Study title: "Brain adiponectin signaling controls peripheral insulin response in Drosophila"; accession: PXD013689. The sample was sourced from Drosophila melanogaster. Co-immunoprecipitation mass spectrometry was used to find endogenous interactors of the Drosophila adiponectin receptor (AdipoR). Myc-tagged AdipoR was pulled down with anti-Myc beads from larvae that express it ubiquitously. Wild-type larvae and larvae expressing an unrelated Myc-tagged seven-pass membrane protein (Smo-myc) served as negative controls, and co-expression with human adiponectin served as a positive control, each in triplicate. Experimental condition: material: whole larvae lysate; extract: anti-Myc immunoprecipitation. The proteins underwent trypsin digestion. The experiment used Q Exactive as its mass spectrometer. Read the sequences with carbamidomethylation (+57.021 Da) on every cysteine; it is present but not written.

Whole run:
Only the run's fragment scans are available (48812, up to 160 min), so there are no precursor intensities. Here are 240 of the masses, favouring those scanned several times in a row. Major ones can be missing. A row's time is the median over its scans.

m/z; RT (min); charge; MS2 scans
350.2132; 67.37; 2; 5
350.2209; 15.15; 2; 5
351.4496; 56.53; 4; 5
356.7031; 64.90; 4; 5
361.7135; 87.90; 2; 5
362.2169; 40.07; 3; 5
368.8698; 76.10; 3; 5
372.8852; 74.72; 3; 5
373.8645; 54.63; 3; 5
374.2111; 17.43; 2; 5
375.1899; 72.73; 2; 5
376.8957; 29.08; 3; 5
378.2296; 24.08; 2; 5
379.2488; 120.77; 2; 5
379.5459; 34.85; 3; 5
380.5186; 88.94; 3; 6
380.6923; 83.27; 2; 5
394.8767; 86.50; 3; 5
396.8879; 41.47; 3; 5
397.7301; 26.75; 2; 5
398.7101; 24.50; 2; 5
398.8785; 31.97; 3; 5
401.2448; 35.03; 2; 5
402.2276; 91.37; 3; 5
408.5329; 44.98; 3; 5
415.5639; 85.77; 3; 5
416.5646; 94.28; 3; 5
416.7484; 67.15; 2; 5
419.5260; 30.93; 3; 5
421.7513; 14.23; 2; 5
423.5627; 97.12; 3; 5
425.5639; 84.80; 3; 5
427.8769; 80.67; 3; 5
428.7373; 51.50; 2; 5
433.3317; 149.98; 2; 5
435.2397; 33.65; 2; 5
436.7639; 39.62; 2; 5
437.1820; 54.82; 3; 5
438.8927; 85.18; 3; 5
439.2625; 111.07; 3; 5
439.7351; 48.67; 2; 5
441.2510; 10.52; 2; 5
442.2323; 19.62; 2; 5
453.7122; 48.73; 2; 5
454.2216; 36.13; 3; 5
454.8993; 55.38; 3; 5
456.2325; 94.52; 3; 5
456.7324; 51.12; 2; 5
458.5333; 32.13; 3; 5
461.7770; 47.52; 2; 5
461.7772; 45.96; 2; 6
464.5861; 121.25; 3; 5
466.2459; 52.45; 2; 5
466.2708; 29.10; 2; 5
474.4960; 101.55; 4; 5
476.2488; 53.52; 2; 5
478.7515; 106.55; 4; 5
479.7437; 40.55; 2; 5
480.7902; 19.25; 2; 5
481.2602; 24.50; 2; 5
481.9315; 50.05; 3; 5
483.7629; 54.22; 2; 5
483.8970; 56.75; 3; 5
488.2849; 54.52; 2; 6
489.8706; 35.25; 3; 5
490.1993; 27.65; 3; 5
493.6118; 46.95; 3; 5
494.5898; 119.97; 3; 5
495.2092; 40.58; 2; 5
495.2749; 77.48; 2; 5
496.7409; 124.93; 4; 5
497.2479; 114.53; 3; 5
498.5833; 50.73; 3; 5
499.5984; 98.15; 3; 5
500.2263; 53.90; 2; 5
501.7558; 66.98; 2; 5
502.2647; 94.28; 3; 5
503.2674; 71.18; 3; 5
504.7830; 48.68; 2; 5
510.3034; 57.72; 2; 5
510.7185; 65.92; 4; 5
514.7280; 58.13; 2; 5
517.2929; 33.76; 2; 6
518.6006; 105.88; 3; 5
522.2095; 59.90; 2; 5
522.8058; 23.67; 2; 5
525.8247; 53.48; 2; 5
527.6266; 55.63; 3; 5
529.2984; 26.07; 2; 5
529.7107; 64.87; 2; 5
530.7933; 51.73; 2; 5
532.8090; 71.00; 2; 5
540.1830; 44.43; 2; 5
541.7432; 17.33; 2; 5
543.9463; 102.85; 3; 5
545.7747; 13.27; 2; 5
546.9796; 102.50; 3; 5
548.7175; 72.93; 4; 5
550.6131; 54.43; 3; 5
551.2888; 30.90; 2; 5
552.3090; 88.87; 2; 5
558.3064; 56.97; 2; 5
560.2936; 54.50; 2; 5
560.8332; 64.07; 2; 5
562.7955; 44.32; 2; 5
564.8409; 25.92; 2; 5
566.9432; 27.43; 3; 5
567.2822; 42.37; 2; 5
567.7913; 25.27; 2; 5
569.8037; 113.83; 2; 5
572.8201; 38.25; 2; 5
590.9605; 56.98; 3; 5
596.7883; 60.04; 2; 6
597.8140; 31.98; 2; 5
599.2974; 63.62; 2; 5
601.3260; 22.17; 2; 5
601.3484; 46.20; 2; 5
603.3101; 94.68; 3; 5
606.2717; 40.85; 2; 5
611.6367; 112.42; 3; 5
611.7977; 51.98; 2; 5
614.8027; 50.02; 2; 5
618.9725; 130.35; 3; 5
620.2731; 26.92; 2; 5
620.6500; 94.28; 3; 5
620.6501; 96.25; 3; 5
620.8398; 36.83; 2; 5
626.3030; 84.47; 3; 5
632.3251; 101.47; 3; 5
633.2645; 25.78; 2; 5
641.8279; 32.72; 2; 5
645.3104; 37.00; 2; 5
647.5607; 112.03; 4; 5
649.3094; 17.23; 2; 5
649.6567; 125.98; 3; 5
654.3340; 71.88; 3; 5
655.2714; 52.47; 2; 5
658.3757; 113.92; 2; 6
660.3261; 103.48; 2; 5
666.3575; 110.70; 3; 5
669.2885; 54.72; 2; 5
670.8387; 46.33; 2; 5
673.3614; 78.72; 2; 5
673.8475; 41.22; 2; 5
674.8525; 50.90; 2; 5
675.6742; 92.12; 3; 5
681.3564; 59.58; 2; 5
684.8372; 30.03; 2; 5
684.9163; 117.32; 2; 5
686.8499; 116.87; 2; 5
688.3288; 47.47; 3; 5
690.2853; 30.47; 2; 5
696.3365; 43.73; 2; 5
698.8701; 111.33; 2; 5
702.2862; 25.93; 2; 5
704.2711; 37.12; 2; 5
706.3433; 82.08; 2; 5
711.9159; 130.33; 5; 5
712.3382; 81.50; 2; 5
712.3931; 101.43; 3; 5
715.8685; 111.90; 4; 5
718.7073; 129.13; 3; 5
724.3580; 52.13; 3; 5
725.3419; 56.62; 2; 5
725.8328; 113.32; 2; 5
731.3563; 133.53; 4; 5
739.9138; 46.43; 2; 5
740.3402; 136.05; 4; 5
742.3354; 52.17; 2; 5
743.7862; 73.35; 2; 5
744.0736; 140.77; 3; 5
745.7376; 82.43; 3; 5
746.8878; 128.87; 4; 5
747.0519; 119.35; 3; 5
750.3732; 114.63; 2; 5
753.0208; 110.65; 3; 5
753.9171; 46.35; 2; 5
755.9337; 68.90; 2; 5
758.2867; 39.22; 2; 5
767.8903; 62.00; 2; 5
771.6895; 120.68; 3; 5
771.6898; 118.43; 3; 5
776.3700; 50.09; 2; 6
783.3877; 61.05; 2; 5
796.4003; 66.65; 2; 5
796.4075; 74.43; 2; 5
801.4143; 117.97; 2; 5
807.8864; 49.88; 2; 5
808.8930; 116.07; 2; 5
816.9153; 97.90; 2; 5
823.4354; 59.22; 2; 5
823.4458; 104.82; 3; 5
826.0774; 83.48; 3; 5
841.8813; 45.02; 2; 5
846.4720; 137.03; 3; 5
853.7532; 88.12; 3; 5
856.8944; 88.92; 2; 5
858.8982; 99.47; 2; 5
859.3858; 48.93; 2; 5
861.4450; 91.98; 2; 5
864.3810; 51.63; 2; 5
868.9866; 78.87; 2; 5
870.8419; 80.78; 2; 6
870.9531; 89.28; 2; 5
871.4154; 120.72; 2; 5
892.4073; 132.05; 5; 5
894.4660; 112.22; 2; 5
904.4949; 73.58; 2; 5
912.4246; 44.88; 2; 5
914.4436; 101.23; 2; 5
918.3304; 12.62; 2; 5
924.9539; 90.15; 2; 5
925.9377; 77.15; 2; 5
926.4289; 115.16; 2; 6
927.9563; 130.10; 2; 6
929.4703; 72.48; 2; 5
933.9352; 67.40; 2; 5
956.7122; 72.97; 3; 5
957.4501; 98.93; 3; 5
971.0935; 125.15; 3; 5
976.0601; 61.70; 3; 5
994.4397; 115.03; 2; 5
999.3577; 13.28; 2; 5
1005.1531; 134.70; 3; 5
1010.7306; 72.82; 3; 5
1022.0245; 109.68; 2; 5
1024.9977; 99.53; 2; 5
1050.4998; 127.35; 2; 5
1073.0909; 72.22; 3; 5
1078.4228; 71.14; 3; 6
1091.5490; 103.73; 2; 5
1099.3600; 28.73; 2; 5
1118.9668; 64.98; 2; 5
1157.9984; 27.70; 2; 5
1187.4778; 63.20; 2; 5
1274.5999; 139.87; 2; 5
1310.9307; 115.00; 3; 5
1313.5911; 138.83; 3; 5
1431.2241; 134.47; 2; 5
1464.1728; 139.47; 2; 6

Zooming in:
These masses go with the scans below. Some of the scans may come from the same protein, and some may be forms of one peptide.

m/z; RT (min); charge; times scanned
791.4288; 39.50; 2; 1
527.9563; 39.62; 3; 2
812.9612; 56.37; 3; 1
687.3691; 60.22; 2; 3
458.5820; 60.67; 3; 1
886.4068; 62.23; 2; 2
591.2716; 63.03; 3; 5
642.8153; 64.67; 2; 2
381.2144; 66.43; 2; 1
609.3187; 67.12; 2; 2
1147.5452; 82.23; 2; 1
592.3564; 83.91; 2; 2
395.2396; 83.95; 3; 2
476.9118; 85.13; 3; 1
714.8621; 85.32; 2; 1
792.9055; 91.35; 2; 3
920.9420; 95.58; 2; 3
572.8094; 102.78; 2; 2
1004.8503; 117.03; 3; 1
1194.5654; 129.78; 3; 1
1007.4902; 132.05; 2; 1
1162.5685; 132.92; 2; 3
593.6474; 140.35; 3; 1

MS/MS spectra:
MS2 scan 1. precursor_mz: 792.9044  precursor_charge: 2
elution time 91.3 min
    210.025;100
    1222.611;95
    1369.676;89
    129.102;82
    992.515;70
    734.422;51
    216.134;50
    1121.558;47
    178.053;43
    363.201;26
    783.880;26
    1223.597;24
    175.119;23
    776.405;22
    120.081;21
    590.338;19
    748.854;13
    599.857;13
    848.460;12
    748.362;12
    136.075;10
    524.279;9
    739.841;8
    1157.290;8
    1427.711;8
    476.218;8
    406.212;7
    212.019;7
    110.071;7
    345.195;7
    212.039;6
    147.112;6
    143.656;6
Annotation: 120.081 = F immonium, 175.119 = y1, 216.134 = b2, 345.195 = b3-H2O, 363.201 = b3, 524.279 = y4, 734.422 = y6, 848.460 = y7, 992.515 = y9, 1121.558 = y10, 1222.611 = y11, 1369.676 = y12
Best candidate: SKFTEGSNPLFTTR
Confidence in the match: confident
Competing matches: none in contention
Source protein: Translocation protein SEC62 (Trp1, Q24559)

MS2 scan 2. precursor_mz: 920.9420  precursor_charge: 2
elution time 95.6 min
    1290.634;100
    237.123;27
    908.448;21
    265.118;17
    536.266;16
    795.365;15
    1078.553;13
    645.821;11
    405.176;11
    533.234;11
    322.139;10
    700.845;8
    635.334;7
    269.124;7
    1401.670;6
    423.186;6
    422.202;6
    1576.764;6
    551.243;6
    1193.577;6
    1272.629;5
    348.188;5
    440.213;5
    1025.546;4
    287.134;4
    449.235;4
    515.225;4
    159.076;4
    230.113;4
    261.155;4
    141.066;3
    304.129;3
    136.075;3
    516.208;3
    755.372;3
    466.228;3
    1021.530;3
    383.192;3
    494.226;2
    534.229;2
Annotation: 136.075 = Y immonium, 141.066 = internal GT-H2O, 159.076 = internal GT, 230.113 = internal TQ, 237.123 = a2, 261.155 = y3, 265.118 = b2, 269.124 = internal GTQ-H2O, 287.134 = internal GTQ, 304.129 = b3-H2O, 322.139 = b3, 348.188 = y4, 383.192 = internal PDGI, 405.176 = b4-H2O, 423.186 = b4, 449.235 = y5, 533.234 = b5-H2O, 536.266 = y6, 551.243 = b5, 635.334 = y7, 645.821 = y13^2, 700.845 = y14-H2O^2, 795.365 = y8, 908.448 = y9, 1021.530 = y10, 1078.553 = y11, 1193.577 = y12, 1272.629 = y13-H2O, 1290.634 = y13, 1401.670 = y14-NH3, 1576.764 = y16
Best candidate: TYGTQPDGILCVSTSGGK
Confidence in the match: confident
Competing matches: none in contention
Source protein: RE01906p (Jon25Bi, Q8SZG4)

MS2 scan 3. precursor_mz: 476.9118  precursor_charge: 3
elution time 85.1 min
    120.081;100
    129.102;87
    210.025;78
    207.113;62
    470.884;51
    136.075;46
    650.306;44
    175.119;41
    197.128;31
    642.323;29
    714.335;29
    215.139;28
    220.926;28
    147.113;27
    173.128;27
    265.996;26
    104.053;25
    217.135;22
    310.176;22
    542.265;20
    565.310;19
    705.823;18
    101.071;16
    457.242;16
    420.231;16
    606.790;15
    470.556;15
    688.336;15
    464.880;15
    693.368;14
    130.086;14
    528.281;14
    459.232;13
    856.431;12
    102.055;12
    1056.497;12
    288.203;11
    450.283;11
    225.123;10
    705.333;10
Annotation: 102.055 = E immonium, 104.053 = M immonium, 120.081 = F immonium, 129.102 = y1-H2O, 130.086 = y1-NH3, 136.075 = Y immonium, 147.113 = y1, 217.135 = a2, 310.176 = y2, 457.242 = y3, 528.281 = y4, 642.323 = y5, 688.336 = b6, 1056.497 = y9
Best candidate: MLKEEGVNAFYK
Confidence in the match: confident
Competing matches: none in contention
Source protein: Phosphate carrier protein, mitochondrial (Mpcp2, Q9XZE4)

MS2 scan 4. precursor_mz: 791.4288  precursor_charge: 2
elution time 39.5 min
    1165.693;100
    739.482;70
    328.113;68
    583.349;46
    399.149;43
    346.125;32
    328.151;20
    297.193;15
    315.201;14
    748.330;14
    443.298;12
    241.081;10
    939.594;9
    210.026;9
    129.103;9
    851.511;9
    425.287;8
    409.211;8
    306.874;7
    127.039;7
Annotation: 129.103 = y1-H2O, 241.081 = b2-H2O, 297.193 = y3-H2O, 315.201 = y3, 328.113 = b3-H2O, 328.151 = internal PET, 346.125 = b3, 399.149 = b4-H2O, 425.287 = y4-H2O, 443.298 = y4, 583.349 = y11^2, 739.482 = y7, 939.594 = y9, 1165.693 = y11
Best candidate: [Acetyl]-SESAPETVPAKKPAK
Confidence in the match: probable
Competing matches: none in contention
Source protein: Coiled-coil domain-containing protein 86 (Dmel\CG14210, Q9VWF8)

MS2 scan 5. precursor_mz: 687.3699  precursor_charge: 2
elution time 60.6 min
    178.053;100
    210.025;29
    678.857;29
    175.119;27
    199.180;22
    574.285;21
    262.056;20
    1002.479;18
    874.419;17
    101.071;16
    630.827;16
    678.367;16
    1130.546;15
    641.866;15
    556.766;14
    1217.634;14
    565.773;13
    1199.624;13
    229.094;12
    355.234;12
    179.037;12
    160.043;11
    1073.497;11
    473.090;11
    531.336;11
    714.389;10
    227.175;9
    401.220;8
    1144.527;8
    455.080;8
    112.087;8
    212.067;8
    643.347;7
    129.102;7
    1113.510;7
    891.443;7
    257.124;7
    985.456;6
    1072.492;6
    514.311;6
Annotation: 101.071 = Q immonium, 112.087 = R-NH3 immonium, 175.119 = y1, 199.180 = a2, 227.175 = b2, 257.124 = internal QQ, 355.234 = b3, 514.311 = y4-NH3, 531.336 = y4, 565.773 = y9-NH3^2, 574.285 = y9^2, 630.827 = y10^2, 643.347 = y5-NH3, 678.367 = prec-H2O^2, 678.857 = prec-NH3^2, 714.389 = y6-NH3, 874.419 = y7-NH3, 891.443 = y7, 1002.479 = y8-NH3, 1130.546 = y9-NH3, 1199.624 = b10
Best candidate: LLQQCAELSRR
Confidence in the match: confident
Competing matches: none in contention
Source protein: RH61722p (Dmel\CG14419, Q9W4V3)

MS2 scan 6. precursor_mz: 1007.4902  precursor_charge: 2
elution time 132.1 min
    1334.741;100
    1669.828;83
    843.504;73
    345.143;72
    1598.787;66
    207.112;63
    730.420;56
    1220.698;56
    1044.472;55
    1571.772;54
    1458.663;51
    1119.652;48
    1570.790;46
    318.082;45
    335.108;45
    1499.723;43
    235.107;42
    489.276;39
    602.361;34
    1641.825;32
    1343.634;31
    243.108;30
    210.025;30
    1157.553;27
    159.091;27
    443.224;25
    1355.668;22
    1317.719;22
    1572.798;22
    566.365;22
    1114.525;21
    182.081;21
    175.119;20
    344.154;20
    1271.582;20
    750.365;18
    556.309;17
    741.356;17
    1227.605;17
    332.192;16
Annotation: 159.091 = W immonium, 182.081 = y1, 207.112 = internal AY-CO, 235.107 = internal AY, 243.108 = internal NQ, 344.154 = internal TNQ, 345.143 = y2, 443.224 = b4, 556.309 = b5, 741.356 = b13-H2O^2, 750.365 = b13^2, 1044.472 = y9, 1157.553 = y10, 1343.634 = y11, 1355.668 = b11, 1458.663 = y12, 1499.723 = b13, 1570.790 = a14, 1598.787 = b14, 1641.825 = a15, 1669.828 = b15
Best candidate: VTNQLDWIRDNSGVAYY
Confidence in the match: confident
Competing matches: none in contention
Source protein: RE01906p (Jon25Bi, Q8SZG4)

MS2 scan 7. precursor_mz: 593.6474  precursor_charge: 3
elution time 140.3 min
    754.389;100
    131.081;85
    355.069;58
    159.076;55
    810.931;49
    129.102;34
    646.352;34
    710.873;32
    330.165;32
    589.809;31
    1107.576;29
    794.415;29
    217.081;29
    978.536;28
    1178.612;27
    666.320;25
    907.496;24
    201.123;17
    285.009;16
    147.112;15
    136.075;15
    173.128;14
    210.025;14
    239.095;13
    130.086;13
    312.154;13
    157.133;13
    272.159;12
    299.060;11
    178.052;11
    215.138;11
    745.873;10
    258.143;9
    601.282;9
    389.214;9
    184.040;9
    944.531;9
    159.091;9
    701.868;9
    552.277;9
Annotation: 129.102 = y1-H2O, 130.086 = y1-NH3, 131.081 = a2, 136.075 = Y immonium, 147.112 = y1, 159.076 = b2, 173.128 = internal LS-CO, 201.123 = internal LS, 217.081 = internal SE, 258.143 = y2-NH3, 272.159 = b3, 312.154 = internal LSE-H2O, 330.165 = internal LSE, 389.214 = y3, 552.277 = y4, 589.809 = y10^2, 646.352 = y11^2, 666.320 = y5, 701.868 = y12-H2O^2, 710.873 = y12^2, 745.873 = y13-NH3^2, 754.389 = y13^2, 794.415 = y6, 810.931 = y14^2, 907.496 = y7, 978.536 = y8, 1107.576 = y9, 1178.612 = y10
Best candidate: SALSELAEALKNYNQK
Confidence in the match: confident
Competing matches: none in contention
Source protein: RH61722p (Dmel\CG14419, Q9W4V3)

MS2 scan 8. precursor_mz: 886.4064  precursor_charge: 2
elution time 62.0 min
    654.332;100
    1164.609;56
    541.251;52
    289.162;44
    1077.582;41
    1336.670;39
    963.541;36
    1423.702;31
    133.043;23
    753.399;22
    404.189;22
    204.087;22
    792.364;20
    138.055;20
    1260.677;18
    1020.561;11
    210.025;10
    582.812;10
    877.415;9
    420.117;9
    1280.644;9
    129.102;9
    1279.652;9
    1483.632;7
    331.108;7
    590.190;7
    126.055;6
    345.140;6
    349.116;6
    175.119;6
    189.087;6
Annotation: 133.043 = C(cam) immonium, 175.119 = y1, 189.087 = b2, 289.162 = y3, 331.108 = b3-H2O, 349.116 = b3, 404.189 = y4, 420.117 = internal CSGD, 541.251 = y5, 582.812 = y12^2, 590.190 = b6-H2O, 654.332 = y6, 753.399 = y7, 792.364 = y16^2, 877.415 = prec-H2O^2, 963.541 = y9, 1020.561 = y10, 1077.582 = y11, 1164.609 = y12, 1279.652 = y13, 1280.644 = y13 13C, 1336.670 = y14, 1423.702 = y15, 1483.632 = b15
Best candidate: STCSGDSGGPLVLHDGGR
Confidence in the match: confident
Competing matches: none in contention
Source protein: RE01906p (Jon25Bi, Q8SZG4)

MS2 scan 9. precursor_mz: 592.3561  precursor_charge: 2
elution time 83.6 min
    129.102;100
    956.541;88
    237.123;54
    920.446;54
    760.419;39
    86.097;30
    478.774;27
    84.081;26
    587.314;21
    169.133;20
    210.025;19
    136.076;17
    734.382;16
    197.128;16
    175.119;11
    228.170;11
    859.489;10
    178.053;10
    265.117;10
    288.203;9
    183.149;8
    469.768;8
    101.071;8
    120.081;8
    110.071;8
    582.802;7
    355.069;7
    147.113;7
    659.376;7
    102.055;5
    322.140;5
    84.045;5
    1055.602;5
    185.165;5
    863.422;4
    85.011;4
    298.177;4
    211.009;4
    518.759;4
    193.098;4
Annotation: 84.045 = E-H2O immonium, 84.081 = K-NH3 immonium, 86.097 = L/I immonium, 102.055 = E immonium, 175.119 = y1, 228.170 = b2, 288.203 = y2, 298.177 = internal PVT, 469.768 = y8-H2O^2, 478.774 = y8^2, 659.376 = y5, 760.419 = y6, 859.489 = y7, 956.541 = y8, 1055.602 = y9
Best candidate: KVPVTLEEIR
Confidence in the match: confident
Competing matches: none in contention
Source protein: Translocation protein SEC62 (Trp1, Q24559)
Likely also present: TYGEFPESVR, 2+, precursor 592.78. Ions: 265.117 = b2, 322.140 = b3, 587.314 = y5, 734.382 = y6, 863.422 = y7, 920.446 = y8

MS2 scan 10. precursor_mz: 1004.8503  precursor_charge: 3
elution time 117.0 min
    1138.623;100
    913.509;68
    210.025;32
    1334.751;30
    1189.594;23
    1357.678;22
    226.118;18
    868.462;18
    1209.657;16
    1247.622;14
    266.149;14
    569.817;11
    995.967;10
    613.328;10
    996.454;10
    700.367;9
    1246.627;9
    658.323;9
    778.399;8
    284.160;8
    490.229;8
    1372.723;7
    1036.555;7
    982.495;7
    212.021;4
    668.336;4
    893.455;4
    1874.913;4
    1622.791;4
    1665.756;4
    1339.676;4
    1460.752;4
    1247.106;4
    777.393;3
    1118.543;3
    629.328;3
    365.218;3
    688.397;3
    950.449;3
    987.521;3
Annotation: 226.118 = internal PQ, 266.149 = internal PAP, 284.160 = internal PVS, 365.218 = internal PAPV, 490.229 = b5, 569.817 = y10^2, 629.328 = internal PAPISY, 658.323 = b7, 668.336 = internal PQSQQV, 688.397 = y6, 868.462 = b9, 913.509 = y8, 1118.543 = b11, 1138.623 = y10, 1189.594 = b12, 1209.657 = y11, 1339.676 = b14-H2O, 1357.678 = b14, 1372.723 = y12, 1874.913 = b19
Best candidate: YSAPAPAPISYAPAPVSYAPQPQSQQVVK
Confidence in the match: probable
Competing matches: none in contention
Source protein: LD43171p (Dmel\CG32564, Q8IR01)

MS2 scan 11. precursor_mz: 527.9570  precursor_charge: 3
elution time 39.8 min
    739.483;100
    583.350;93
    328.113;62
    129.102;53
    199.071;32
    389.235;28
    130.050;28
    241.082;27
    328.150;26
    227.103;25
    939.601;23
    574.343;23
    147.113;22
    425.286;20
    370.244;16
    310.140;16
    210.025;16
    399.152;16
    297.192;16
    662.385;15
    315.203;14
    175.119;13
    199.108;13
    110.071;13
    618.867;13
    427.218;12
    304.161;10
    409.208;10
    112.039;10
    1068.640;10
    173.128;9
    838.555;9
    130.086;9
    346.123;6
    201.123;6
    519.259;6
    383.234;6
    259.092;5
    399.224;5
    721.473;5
The same neutral mass as scan 4, at another charge and at about the same time. Recurring here: that scan's b3, y3, y7, y9 and y11^2.
Annotation: 129.102 = y1-H2O, 130.050 = b1, 130.086 = y1-NH3, 147.113 = y1, 199.108 = internal PE-CO, 201.123 = y2-NH3, 227.103 = internal PE, 241.082 = b2-H2O, 259.092 = b2, 297.192 = y3-H2O, 310.140 = internal PET-H2O, 315.203 = y3, 328.113 = b3-H2O, 328.150 = internal PET, 346.123 = b3, 370.244 = y7^2, 399.152 = b4-H2O, 425.286 = y4-H2O, 427.218 = internal PETV, 574.343 = y11-H2O^2, 583.350 = y11^2, 618.867 = y12^2, 662.385 = y13^2, 739.483 = y7, 838.555 = y8, 939.601 = y9, 1068.640 = y10
Best candidate: [Acetyl]-SESAPETVPAKKPAK
Confidence in the match: confident
Competing matches: none in contention
Source protein: Coiled-coil domain-containing protein 86 (Dmel\CG14210, Q9VWF8)

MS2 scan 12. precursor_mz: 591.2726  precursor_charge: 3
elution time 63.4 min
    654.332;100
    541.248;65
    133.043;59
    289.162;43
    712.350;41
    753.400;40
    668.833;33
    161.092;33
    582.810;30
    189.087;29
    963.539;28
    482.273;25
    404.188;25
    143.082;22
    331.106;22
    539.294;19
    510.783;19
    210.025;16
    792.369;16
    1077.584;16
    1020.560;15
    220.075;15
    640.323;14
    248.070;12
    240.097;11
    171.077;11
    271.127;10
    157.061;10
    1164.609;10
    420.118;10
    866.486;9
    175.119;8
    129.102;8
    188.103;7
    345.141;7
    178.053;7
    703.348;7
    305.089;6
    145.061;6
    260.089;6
The same neutral mass as scan 8, in a different charge state. Recurring here: that scan's y6, y7, y9, y10, y11, y12, y12^2 and y16^2.
Annotation: 133.043 = C(cam) immonium, 145.061 = internal SG, 161.092 = a2, 171.077 = b2-H2O, 175.119 = y1, 189.087 = b2, 220.075 = internal CS-CO, 248.070 = internal CS, 260.089 = internal SGD, 271.127 = y5^2, 289.162 = y3, 305.089 = internal CSG, 331.106 = b3-H2O, 404.188 = y4, 420.118 = internal CSGD, 482.273 = y9^2, 510.783 = y10^2, 539.294 = y11^2, 541.248 = y5, 582.810 = y12^2, 640.323 = y13^2, 654.332 = y6, 668.833 = y14^2, 703.348 = y15-H2O^2, 712.350 = y15^2, 753.400 = y7, 792.369 = y16^2, 866.486 = y8, 963.539 = y9, 1020.560 = y10, 1077.584 = y11, 1164.609 = y12
Best candidate: STCSGDSGGPLVLHDGGR
Confidence in the match: confident
Competing matches: none in contention
Source protein: RE01906p (Jon25Bi, Q8SZG4)

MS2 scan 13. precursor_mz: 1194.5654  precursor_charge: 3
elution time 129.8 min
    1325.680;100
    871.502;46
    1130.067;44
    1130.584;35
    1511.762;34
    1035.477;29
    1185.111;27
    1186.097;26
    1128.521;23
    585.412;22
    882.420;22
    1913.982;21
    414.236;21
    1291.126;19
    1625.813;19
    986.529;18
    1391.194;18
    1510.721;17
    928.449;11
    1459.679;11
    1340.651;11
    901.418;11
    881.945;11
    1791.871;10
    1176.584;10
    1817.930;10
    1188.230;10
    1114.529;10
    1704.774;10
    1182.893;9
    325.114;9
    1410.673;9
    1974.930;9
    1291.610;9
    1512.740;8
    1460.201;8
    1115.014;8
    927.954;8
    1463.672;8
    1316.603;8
Annotation: 585.412 = y5, 871.502 = y8, 881.945 = y15^2, 901.418 = b8, 986.529 = y9, 1035.477 = b19^2, 1128.521 = b20^2, 1188.230 = prec-H2O^3, 1291.126 = y23^2, 1316.603 = b13, 1325.680 = y12, 1340.651 = y24^2, 1391.194 = y25^2, 1459.679 = y26^2, 1463.672 = b14, 1511.762 = y13, 1625.813 = y14, 1704.774 = b16
Best candidate: TNAQFTHTVGSGDFIQNHNWPNQN[Deamidated]GNDIALIR as its M+1 isotope
Confidence in the match: probable
Competing matches: none in contention
Source protein: RE01906p (Jon25Bi, Q8SZG4)

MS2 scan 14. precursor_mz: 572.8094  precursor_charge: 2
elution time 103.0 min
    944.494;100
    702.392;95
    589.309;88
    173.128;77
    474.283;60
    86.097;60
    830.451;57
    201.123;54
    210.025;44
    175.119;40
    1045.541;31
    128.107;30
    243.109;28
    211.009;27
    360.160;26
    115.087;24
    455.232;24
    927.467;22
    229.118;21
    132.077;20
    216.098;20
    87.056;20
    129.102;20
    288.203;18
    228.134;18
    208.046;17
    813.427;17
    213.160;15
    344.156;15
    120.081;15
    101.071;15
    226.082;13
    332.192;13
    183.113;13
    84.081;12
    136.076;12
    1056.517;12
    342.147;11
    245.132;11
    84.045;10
Annotation: 84.045 = Q-NH3 immonium, 86.097 = L/I immonium, 87.056 = N immonium, 101.071 = Q immonium, 173.128 = a2, 175.119 = y1, 183.113 = b2-H2O, 201.123 = b2, 216.098 = internal TN, 229.118 = internal LD, 243.109 = internal NQ, 288.203 = y2, 344.156 = internal TNQ, 474.283 = y3, 589.309 = y4, 702.392 = y5, 813.427 = y6-NH3, 830.451 = y6, 927.467 = y7-NH3, 944.494 = y7, 1045.541 = y8
Best candidate: VTNQLDWIR
Confidence in the match: confident
Competing matches: none in contention
Source protein: RE01906p (Jon25Bi, Q8SZG4)

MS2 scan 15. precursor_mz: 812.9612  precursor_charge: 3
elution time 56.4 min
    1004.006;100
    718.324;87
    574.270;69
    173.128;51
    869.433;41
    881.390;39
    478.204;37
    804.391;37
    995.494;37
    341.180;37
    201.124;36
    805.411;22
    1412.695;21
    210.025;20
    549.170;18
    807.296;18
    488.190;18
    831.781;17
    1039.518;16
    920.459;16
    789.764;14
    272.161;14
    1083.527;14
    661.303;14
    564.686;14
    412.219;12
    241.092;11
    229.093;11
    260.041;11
Annotation: none
Best candidate: unidentified

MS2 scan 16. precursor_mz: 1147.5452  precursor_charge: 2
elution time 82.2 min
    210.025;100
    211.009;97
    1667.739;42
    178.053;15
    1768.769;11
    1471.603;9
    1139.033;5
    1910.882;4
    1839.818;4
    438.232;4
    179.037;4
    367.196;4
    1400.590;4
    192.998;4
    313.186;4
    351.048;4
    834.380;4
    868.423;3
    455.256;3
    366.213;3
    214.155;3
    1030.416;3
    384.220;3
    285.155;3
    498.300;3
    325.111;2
Annotation: 214.155 = a2, 285.155 = internal VAN, 313.186 = b3, 366.213 = b4-H2O, 367.196 = b4-NH3, 384.220 = b4, 438.232 = b5-NH3, 455.256 = b5, 834.380 = y15^2, 1030.416 = y9, 1139.033 = prec-NH3^2, 1400.590 = y12, 1471.603 = y13, 1667.739 = y15, 1768.769 = y16, 1839.818 = y17, 1910.882 = y18
Best candidate: QIAAAATPVANQQDSCEFGSTK
Confidence in the match: probable
Competing matches: none in contention
Source protein: Phosphate carrier protein, mitochondrial (Mpcp2, Q9XZE4)

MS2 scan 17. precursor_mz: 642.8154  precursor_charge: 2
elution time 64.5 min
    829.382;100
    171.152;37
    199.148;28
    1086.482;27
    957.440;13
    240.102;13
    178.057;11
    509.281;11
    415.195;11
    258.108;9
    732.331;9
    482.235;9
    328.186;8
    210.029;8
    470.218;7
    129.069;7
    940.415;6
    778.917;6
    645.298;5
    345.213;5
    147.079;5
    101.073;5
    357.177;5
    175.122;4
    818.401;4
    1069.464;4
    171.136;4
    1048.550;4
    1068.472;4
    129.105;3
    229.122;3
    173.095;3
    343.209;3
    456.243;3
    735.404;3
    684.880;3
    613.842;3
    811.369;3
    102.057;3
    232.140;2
Annotation: 232.140 = y2, 258.108 = internal EQ, 328.186 = b3, 357.177 = internal VEQ, 415.195 = y7^2, 456.243 = b4, 470.218 = y8-H2O^2, 482.235 = y4, 645.298 = y5, 732.331 = y6, 811.369 = y7-H2O, 829.382 = y7, 940.415 = y8-NH3, 957.440 = y8, 1068.472 = y9-H2O, 1069.464 = y9-NH3, 1086.482 = y9
Best candidate: VVEQPSYSYGR
Confidence in the match: confident
Competing matches: none in contention
Source protein: LD43171p (Dmel\CG32564, Q8IR01)

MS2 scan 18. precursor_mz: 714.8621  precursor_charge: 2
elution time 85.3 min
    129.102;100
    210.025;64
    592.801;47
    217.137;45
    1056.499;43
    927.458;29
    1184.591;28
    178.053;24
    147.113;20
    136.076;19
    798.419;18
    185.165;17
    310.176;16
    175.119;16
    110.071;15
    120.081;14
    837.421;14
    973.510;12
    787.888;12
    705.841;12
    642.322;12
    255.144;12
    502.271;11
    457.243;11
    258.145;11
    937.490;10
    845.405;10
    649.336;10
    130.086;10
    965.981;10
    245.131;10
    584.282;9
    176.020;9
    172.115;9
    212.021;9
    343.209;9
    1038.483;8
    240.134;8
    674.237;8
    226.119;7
Same neutral mass as scan 3, in a different charge state and at about the same time. The peaks in common include scan 3's y1, y2, y3, y5 and y9.
Annotation: 120.081 = F immonium, 129.102 = y1-H2O, 130.086 = y1-NH3, 136.076 = Y immonium, 147.113 = y1, 217.137 = a2, 240.134 = internal KE-H2O, 245.131 = b2, 258.145 = internal KE, 310.176 = y2, 457.243 = y3, 502.271 = b4, 584.282 = y10-NH3^2, 592.801 = y10^2, 642.322 = y5, 649.336 = y11^2, 798.419 = y7, 927.458 = y8, 1038.483 = y9-H2O, 1056.499 = y9, 1184.591 = y10
Best candidate: MLKEEGVNAFYK
Confidence in the match: confident
Competing matches: none in contention
Source protein: Phosphate carrier protein, mitochondrial (Mpcp2, Q9XZE4)

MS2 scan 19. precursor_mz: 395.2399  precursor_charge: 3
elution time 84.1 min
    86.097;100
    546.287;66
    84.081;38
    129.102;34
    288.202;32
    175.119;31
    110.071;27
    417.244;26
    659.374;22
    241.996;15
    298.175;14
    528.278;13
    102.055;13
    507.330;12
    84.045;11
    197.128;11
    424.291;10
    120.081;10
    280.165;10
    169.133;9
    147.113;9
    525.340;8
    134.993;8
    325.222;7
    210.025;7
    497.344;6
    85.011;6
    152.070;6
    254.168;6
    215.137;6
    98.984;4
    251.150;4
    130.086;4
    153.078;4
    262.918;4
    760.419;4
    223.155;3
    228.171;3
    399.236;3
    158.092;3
The same neutral mass as scan 9, at another charge. Shared peaks include scan 9's b2, y1, y2, y5 and y6.
Annotation: 84.045 = E-H2O immonium, 84.081 = K-NH3 immonium, 86.097 = L/I immonium, 102.055 = E immonium, 158.092 = y1-NH3, 169.133 = internal VP-CO, 175.119 = y1, 197.128 = internal VP, 215.137 = internal TL, 228.171 = b2, 254.168 = b5-H2O^2, 280.165 = internal PVT-H2O, 288.202 = y2, 298.175 = internal PVT, 325.222 = b3, 399.236 = y3-H2O, 417.244 = y3, 424.291 = b4, 497.344 = a5, 507.330 = b5-H2O, 525.340 = b5, 528.278 = y4-H2O, 546.287 = y4, 659.374 = y5, 760.419 = y6
Best candidate: KVPVTLEEIR
Confidence in the match: confident
Competing matches: none in contention
Source protein: Translocation protein SEC62 (Trp1, Q24559)

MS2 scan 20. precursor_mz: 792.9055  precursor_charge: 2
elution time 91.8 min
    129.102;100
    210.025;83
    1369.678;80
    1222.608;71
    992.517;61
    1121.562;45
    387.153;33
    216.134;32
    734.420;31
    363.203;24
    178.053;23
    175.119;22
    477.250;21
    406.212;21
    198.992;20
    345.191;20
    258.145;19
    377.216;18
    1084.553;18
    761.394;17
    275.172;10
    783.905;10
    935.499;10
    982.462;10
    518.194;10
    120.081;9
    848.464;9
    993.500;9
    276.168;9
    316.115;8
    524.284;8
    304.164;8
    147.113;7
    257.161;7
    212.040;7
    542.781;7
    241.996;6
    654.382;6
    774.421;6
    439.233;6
Same precursor as scan 1 and at about the same time. The peaks in common include that scan's y1, y4, y6, y7, y9, y10, y11 and y12.
Annotation: 120.081 = F immonium, 175.119 = y1, 216.134 = b2, 276.168 = y2, 345.191 = b3-H2O, 363.203 = b3, 377.216 = y3, 524.284 = y4, 734.420 = y6, 783.905 = prec-H2O^2, 848.464 = y7, 935.499 = y8, 992.517 = y9, 1121.562 = y10, 1222.608 = y11, 1369.678 = y12
Best candidate: SKFTEGSNPLFTTR
Confidence in the match: confident
Competing matches: none in contention
Source protein: Translocation protein SEC62 (Trp1, Q24559)

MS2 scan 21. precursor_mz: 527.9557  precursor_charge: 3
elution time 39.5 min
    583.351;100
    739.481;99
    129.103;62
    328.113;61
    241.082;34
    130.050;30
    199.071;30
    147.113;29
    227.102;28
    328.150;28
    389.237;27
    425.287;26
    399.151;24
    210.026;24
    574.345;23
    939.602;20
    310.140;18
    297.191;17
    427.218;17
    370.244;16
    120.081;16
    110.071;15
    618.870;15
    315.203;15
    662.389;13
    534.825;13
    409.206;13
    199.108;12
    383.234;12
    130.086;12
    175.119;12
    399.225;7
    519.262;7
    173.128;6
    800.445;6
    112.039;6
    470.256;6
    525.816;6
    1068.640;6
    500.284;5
The same neutral mass as scan 4, at another charge and at about the same time. Shared peaks include scan 4's y3, y7, y9 and y11^2.
Annotation: 129.103 = y1-H2O, 130.050 = b1, 130.086 = y1-NH3, 147.113 = y1, 199.108 = internal PE-CO, 227.102 = internal PE, 241.082 = b2-H2O, 297.191 = y3-H2O, 310.140 = internal PET-H2O, 315.203 = y3, 328.113 = b3-H2O, 328.150 = internal PET, 370.244 = y7^2, 399.151 = b4-H2O, 425.287 = y4-H2O, 427.218 = internal PETV, 525.816 = y10-H2O^2, 534.825 = y10^2, 574.345 = y11-H2O^2, 583.351 = y11^2, 618.870 = y12^2, 662.389 = y13^2, 739.481 = y7, 939.602 = y9, 1068.640 = y10
Best candidate: [Acetyl]-SESAPETVPAKKPAK
Confidence in the match: confident
Competing matches: none in contention
Source protein: Coiled-coil domain-containing protein 86 (Dmel\CG14210, Q9VWF8)

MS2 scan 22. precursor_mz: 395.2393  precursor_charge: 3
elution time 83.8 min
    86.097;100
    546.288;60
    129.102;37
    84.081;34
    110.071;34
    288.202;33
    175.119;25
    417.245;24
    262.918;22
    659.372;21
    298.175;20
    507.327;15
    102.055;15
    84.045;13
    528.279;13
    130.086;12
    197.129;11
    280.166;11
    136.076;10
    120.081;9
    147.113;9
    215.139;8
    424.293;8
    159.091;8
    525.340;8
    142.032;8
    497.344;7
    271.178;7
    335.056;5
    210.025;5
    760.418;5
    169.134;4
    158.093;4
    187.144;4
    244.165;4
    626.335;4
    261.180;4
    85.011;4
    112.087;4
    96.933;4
The same neutral mass as scan 9, at another charge and at about the same time. Recurring here: that scan's y1, y2, y5 and y6.
Annotation: 84.045 = E-H2O immonium, 84.081 = K-NH3 immonium, 86.097 = L/I immonium, 102.055 = E immonium, 112.087 = R-NH3 immonium, 158.093 = y1-NH3, 169.134 = internal VP-CO, 175.119 = y1, 187.144 = internal TL-CO, 197.129 = internal VP, 215.139 = internal TL, 271.178 = y2-NH3, 280.166 = internal PVT-H2O, 288.202 = y2, 298.175 = internal PVT, 417.245 = y3, 424.293 = b4, 497.344 = a5, 507.327 = b5-H2O, 525.340 = b5, 528.279 = y4-H2O, 546.288 = y4, 659.372 = y5, 760.418 = y6
Best candidate: KVPVTLEEIR
Confidence in the match: confident
Competing matches: none in contention
Source protein: Translocation protein SEC62 (Trp1, Q24559)

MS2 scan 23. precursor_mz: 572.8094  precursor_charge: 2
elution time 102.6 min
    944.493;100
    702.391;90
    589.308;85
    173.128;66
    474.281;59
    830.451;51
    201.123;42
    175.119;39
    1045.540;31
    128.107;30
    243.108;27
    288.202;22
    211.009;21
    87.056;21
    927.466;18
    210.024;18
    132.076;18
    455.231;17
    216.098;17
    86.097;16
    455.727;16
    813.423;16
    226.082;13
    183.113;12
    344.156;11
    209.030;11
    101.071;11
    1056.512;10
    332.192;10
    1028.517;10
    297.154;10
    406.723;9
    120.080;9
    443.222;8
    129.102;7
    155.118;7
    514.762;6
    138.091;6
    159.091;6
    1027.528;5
Same precursor as scan 14 and at about the same time. Recurring here: scan 14's y1, y2, y3, y4, y5, y6, y7 and y8.
Annotation: 86.097 = L/I immonium, 87.056 = N immonium, 101.071 = Q immonium, 159.091 = W immonium, 173.128 = a2, 175.119 = y1, 183.113 = b2-H2O, 201.123 = b2, 216.098 = internal TN, 243.108 = internal NQ, 288.202 = y2, 297.154 = b3-H2O, 344.156 = internal TNQ, 406.723 = y6-H2O^2, 443.222 = b4, 474.281 = y3, 514.762 = y8-NH3^2, 589.308 = y4, 702.391 = y5, 813.423 = y6-NH3, 830.451 = y6, 927.466 = y7-NH3, 944.493 = y7, 1027.528 = y8-H2O, 1028.517 = y8-NH3, 1045.540 = y8
Best candidate: VTNQLDWIR
Confidence in the match: confident
Competing matches: none in contention
Source protein: RE01906p (Jon25Bi, Q8SZG4)

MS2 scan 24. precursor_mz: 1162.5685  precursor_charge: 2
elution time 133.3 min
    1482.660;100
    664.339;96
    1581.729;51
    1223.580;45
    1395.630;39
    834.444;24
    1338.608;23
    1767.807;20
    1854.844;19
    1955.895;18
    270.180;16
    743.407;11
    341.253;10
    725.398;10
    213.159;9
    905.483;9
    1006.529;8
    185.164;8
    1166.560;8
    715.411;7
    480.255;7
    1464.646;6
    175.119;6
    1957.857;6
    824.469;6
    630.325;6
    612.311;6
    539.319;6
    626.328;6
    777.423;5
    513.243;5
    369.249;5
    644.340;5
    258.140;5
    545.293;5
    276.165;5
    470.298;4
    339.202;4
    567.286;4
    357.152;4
Annotation: 175.119 = y1, 185.164 = a2, 213.159 = b2, 270.180 = b3, 276.165 = y2, 339.202 = internal AGLP, 341.253 = a4, 369.249 = b4, 470.298 = b5, 480.255 = y4, 539.319 = b6-H2O, 567.286 = y5, 664.339 = y6, 715.411 = a7, 725.398 = b7-H2O, 743.407 = b7, 777.423 = y7, 824.469 = b8-H2O, 834.444 = y8, 905.483 = y9, 1006.529 = y10, 1166.560 = y11, 1223.580 = y12, 1338.608 = y13, 1395.630 = y14, 1464.646 = y15-H2O, 1482.660 = y15, 1581.729 = y16, 1767.807 = y17, 1854.844 = y18, 1955.895 = y19
Best candidate: LVGVTSWVSGN[Deamidated]GCTAGLPSGFTR
Confidence in the match: confident
Competing matches: none in contention
Source protein: RE01906p (Jon25Bi, Q8SZG4)

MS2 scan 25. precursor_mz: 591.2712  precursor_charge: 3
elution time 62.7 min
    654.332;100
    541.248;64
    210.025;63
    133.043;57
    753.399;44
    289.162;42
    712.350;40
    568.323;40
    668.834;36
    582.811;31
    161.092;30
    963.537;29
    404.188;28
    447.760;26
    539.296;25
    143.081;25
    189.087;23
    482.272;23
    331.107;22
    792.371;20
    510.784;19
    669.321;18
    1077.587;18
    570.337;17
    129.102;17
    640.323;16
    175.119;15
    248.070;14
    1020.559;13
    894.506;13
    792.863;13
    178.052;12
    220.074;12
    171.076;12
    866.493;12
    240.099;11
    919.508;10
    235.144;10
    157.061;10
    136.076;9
The same precursor as scan 12. The peaks in common include that scan's y10^2, y11, y11^2, y12^2, y13^2, y14^2, y15^2 and y16^2.
Annotation: 133.043 = C(cam) immonium, 161.092 = a2, 171.076 = b2-H2O, 175.119 = y1, 189.087 = b2, 220.074 = internal CS-CO, 248.070 = internal CS, 289.162 = y3, 331.107 = b3-H2O, 404.188 = y4, 482.272 = y9^2, 510.784 = y10^2, 539.296 = y11^2, 541.248 = y5, 582.811 = y12^2, 640.323 = y13^2, 654.332 = y6, 668.834 = y14^2, 712.350 = y15^2, 753.399 = y7, 792.371 = y16^2, 866.493 = y8, 963.537 = y9, 1020.559 = y10, 1077.587 = y11
Best candidate: STCSGDSGGPLVLHDGGR
Confidence in the match: confident
Competing matches: none in contention
Source protein: RE01906p (Jon25Bi, Q8SZG4)

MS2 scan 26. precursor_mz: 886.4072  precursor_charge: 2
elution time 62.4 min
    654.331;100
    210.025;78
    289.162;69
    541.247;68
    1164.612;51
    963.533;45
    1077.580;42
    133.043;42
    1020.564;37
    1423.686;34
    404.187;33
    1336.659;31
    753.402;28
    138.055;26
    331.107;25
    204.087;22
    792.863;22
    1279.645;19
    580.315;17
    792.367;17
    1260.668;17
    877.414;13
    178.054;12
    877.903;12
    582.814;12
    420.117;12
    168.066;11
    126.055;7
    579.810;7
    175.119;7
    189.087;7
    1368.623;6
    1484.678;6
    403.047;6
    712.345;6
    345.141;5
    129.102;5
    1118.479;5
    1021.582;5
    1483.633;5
Same precursor as scan 8 and at about the same time. The peaks in common include scan 8's y10, y11, y12, y12^2, y13, y14, y15 and y16^2.
Annotation: 133.043 = C(cam) immonium, 175.119 = y1, 189.087 = b2, 289.162 = y3, 331.107 = b3-H2O, 404.187 = y4, 420.117 = internal CSGD, 541.247 = y5, 582.814 = y12^2, 654.331 = y6, 712.345 = y15^2, 753.402 = y7, 792.367 = y16^2, 792.863 = y16^2 13C, 877.903 = prec-NH3^2, 963.533 = y9, 1020.564 = y10, 1077.580 = y11, 1118.479 = b12, 1164.612 = y12, 1279.645 = y13, 1336.659 = y14, 1368.623 = b14, 1423.686 = y15, 1483.633 = b15
Best candidate: STCSGDSGGPLVLHDGGR
Confidence in the match: confident
Competing matches: none in contention
Source protein: RE01906p (Jon25Bi, Q8SZG4)

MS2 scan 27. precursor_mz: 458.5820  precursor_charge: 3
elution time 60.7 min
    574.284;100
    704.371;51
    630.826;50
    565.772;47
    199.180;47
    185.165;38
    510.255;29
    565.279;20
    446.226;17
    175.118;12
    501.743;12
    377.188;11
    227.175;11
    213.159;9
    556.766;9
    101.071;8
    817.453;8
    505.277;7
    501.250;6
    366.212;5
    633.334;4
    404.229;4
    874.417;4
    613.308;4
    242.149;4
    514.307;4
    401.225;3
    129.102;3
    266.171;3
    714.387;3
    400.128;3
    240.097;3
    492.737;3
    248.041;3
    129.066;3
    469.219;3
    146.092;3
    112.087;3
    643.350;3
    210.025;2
The same neutral mass as scan 5, in a different charge state and at about the same time. Shared peaks include that scan's b2, y1, y9^2 and y10^2.
Annotation: 101.071 = Q immonium, 112.087 = R-NH3 immonium, 175.118 = y1, 199.180 = a2, 227.175 = b2, 242.149 = internal LQ, 266.171 = y4^2, 366.212 = y6^2, 401.225 = y3-NH3, 446.226 = y7^2, 501.250 = y8-H2O^2, 501.743 = y8-NH3^2, 510.255 = y8^2, 514.307 = y4-NH3, 565.279 = y9-H2O^2, 565.772 = y9-NH3^2, 574.284 = y9^2, 630.826 = y10^2, 643.350 = y5-NH3, 714.387 = y6-NH3, 874.417 = y7-NH3
Best candidate: LLQQCAELSRR
Confidence in the match: confident
Competing matches: none in contention
Source protein: RH61722p (Dmel\CG14419, Q9W4V3)
Likely also present: VIAQTWAK, 2+, precursor 458.77. Ions: 213.159 = b2, 404.229 = y3, 505.277 = y4, 633.334 = y5, 704.371 = y6, 817.453 = y7

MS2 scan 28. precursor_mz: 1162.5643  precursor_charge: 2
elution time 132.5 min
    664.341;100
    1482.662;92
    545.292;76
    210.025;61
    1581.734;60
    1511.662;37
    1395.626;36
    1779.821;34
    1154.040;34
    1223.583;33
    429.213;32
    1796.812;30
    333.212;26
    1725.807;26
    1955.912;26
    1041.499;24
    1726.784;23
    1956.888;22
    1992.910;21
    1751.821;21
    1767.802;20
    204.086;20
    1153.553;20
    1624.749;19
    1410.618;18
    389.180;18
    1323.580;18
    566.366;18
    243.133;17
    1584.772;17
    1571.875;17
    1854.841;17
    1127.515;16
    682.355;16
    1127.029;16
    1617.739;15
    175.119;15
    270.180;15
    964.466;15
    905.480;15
The same precursor as scan 24. Recurring here: scan 24's y9, y12, y14, y15, y16, y17, y18 and y19.
Annotation: 175.119 = y1, 270.180 = b3, 389.180 = internal PSGF, 664.341 = y6, 905.480 = y9, 1153.553 = prec-H2O^2, 1154.040 = prec-NH3^2, 1223.583 = y12, 1395.626 = y14, 1482.662 = y15, 1581.734 = y16, 1767.802 = y17, 1854.841 = y18, 1955.912 = y19
Best candidate: LVGVTSWVSGN[Deamidated]GCTAGLPSGFTR
Confidence in the match: probable
Competing matches: none in contention
Source protein: RE01906p (Jon25Bi, Q8SZG4)

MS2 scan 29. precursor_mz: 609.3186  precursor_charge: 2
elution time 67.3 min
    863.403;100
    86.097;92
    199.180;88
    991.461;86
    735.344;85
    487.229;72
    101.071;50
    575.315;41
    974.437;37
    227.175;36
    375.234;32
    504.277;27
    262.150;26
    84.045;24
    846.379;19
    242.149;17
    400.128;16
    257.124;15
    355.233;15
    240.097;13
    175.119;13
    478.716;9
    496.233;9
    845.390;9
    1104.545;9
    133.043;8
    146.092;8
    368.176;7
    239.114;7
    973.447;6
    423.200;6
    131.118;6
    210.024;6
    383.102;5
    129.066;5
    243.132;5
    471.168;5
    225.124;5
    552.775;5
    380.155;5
Compared with scan 27, the neutral mass is about 156.10 Da lighter. Recurring here: that scan's b2 and y1. Shifted by that mass, divided by the ion's charge: scan 27's y7^2 to 368.176 (y6^2 here), y9^2 to 496.233 (y8^2 here), y10^2 to 552.775 (y9^2 here).
Annotation: 84.045 = E-H2O immonium, 86.097 = L/I immonium, 101.071 = Q immonium, 133.043 = C(cam) immonium, 175.119 = y1, 199.180 = a2, 225.124 = internal EL-H2O, 227.175 = b2, 242.149 = internal LQ, 243.132 = internal EL, 257.124 = internal QQ, 262.150 = y2, 355.233 = b3, 368.176 = y6^2, 375.234 = y3, 423.200 = y7-H2O^2, 487.229 = y8-H2O^2, 496.233 = y8^2, 504.277 = y4, 552.775 = y9^2, 575.315 = y5, 735.344 = y6, 845.390 = y7-H2O, 846.379 = y7-NH3, 863.403 = y7, 973.447 = y8-H2O, 974.437 = y8-NH3, 991.461 = y8, 1104.545 = y9
Best candidate: LLQQCAELSR
Confidence in the match: confident
Competing matches: none in contention
Source protein: RH61722p (Dmel\CG14419, Q9W4V3)

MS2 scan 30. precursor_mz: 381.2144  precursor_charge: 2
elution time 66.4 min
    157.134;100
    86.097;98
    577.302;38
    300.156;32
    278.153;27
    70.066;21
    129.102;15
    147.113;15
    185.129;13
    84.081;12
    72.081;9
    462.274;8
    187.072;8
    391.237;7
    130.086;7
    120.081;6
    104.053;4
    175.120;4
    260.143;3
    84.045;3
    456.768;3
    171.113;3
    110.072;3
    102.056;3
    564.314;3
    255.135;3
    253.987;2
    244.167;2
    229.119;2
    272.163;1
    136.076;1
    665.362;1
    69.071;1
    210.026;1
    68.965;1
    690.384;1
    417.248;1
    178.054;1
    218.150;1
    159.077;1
Annotation: 84.081 = K-NH3 immonium, 86.097 = L/I immonium, 104.053 = M immonium, 129.102 = y1-H2O, 130.086 = y1-NH3, 147.113 = y1, 157.134 = a2, 159.077 = internal DA-CO, 185.129 = b2, 187.072 = internal DA, 229.119 = internal ID, 260.143 = y2-H2O, 272.163 = a3, 278.153 = y2, 300.156 = b3, 391.237 = y3, 462.274 = y4, 577.302 = y5, 690.384 = y6
Best candidate: AIDALMK
Confidence in the match: confident
Competing matches: none in contention
Source protein: Translocation protein SEC62 (Trp1, Q24559)

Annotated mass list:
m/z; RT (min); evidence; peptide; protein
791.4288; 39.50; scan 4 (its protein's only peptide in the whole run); [Acetyl]-SESAPETVPAKKPAK; Coiled-coil domain-containing protein 86 (Q9VWF8) (rests on one peptide)
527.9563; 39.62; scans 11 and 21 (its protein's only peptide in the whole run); [Acetyl]-SESAPETVPAKKPAK; Coiled-coil domain-containing protein 86 (Q9VWF8) (rests on one peptide)
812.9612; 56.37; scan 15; unknown; -
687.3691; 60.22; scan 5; LLQQCAELSRR; RH61722p (Q9W4V3)
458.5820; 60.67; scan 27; LLQQCAELSRR; RH61722p (Q9W4V3)
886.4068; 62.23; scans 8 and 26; STCSGDSGGPLVLHDGGR; Jon25Bi
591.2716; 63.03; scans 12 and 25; STCSGDSGGPLVLHDGGR; Jon25Bi
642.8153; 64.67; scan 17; VVEQPSYSYGR; LD43171p (Q8IR01)
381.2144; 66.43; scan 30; AIDALMK; Trp1
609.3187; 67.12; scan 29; LLQQCAELSR; RH61722p (Q9W4V3)
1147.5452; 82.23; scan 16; QIAAAATPVANQQDSCEFGSTK; Mpcp2
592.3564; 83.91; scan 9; KVPVTLEEIR; Trp1
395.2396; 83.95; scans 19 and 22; KVPVTLEEIR; Trp1
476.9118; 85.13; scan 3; MLKEEGVNAFYK; Mpcp2
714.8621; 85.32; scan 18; MLKEEGVNAFYK; Mpcp2
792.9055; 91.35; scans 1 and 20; SKFTEGSNPLFTTR; Trp1
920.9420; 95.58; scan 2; TYGTQPDGILCVSTSGGK; Jon25Bi
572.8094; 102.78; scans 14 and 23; VTNQLDWIR; Jon25Bi
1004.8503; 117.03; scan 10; YSAPAPAPISYAPAPVSYAPQPQSQQVVK; LD43171p (Q8IR01)
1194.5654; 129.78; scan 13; TNAQFTHTVGSGDFIQNHNWPNQN[Deamidated]GNDIALIR as its M+1 isotope; Jon25Bi
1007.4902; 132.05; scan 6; VTNQLDWIRDNSGVAYY; Jon25Bi
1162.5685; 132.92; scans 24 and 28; LVGVTSWVSGN[Deamidated]GCTAGLPSGFTR; Jon25Bi
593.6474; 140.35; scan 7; SALSELAEALKNYNQK; RH61722p (Q9W4V3)

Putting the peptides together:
- Scans 1, 9, 19, 20, 22 and 30: 3 peptides of Translocation protein SEC62 (Trp1, Q24559). These scans cover residues 60-80 and 101-110 of its 402 residues.
- Scans 2, 6, 8, 12, 13, 14, 23, 24, 25, 26 and 28: 6 peptides of RE01906p (Jon25Bi, Q8SZG4). These scans cover residues 103-134 and 197-272 of its 272 residues.
- Scans 3, 16 and 18: 2 peptides of Phosphate carrier protein, mitochondrial (Mpcp2, Q9XZE4). These scans cover residues 39-60 and 204-215 of its 356 residues.
- Scans 5, 7, 27 and 29: 3 peptides of RH61722p (Dmel\CG14419, Q9W4V3). These scans cover residues 119-129 and 177-192 of its 195 residues.
- Scans 10 and 17: 2 peptides of LD43171p (Dmel\CG32564, Q8IR01). These scans cover residues 123-133 and 298-326 of its 409 residues.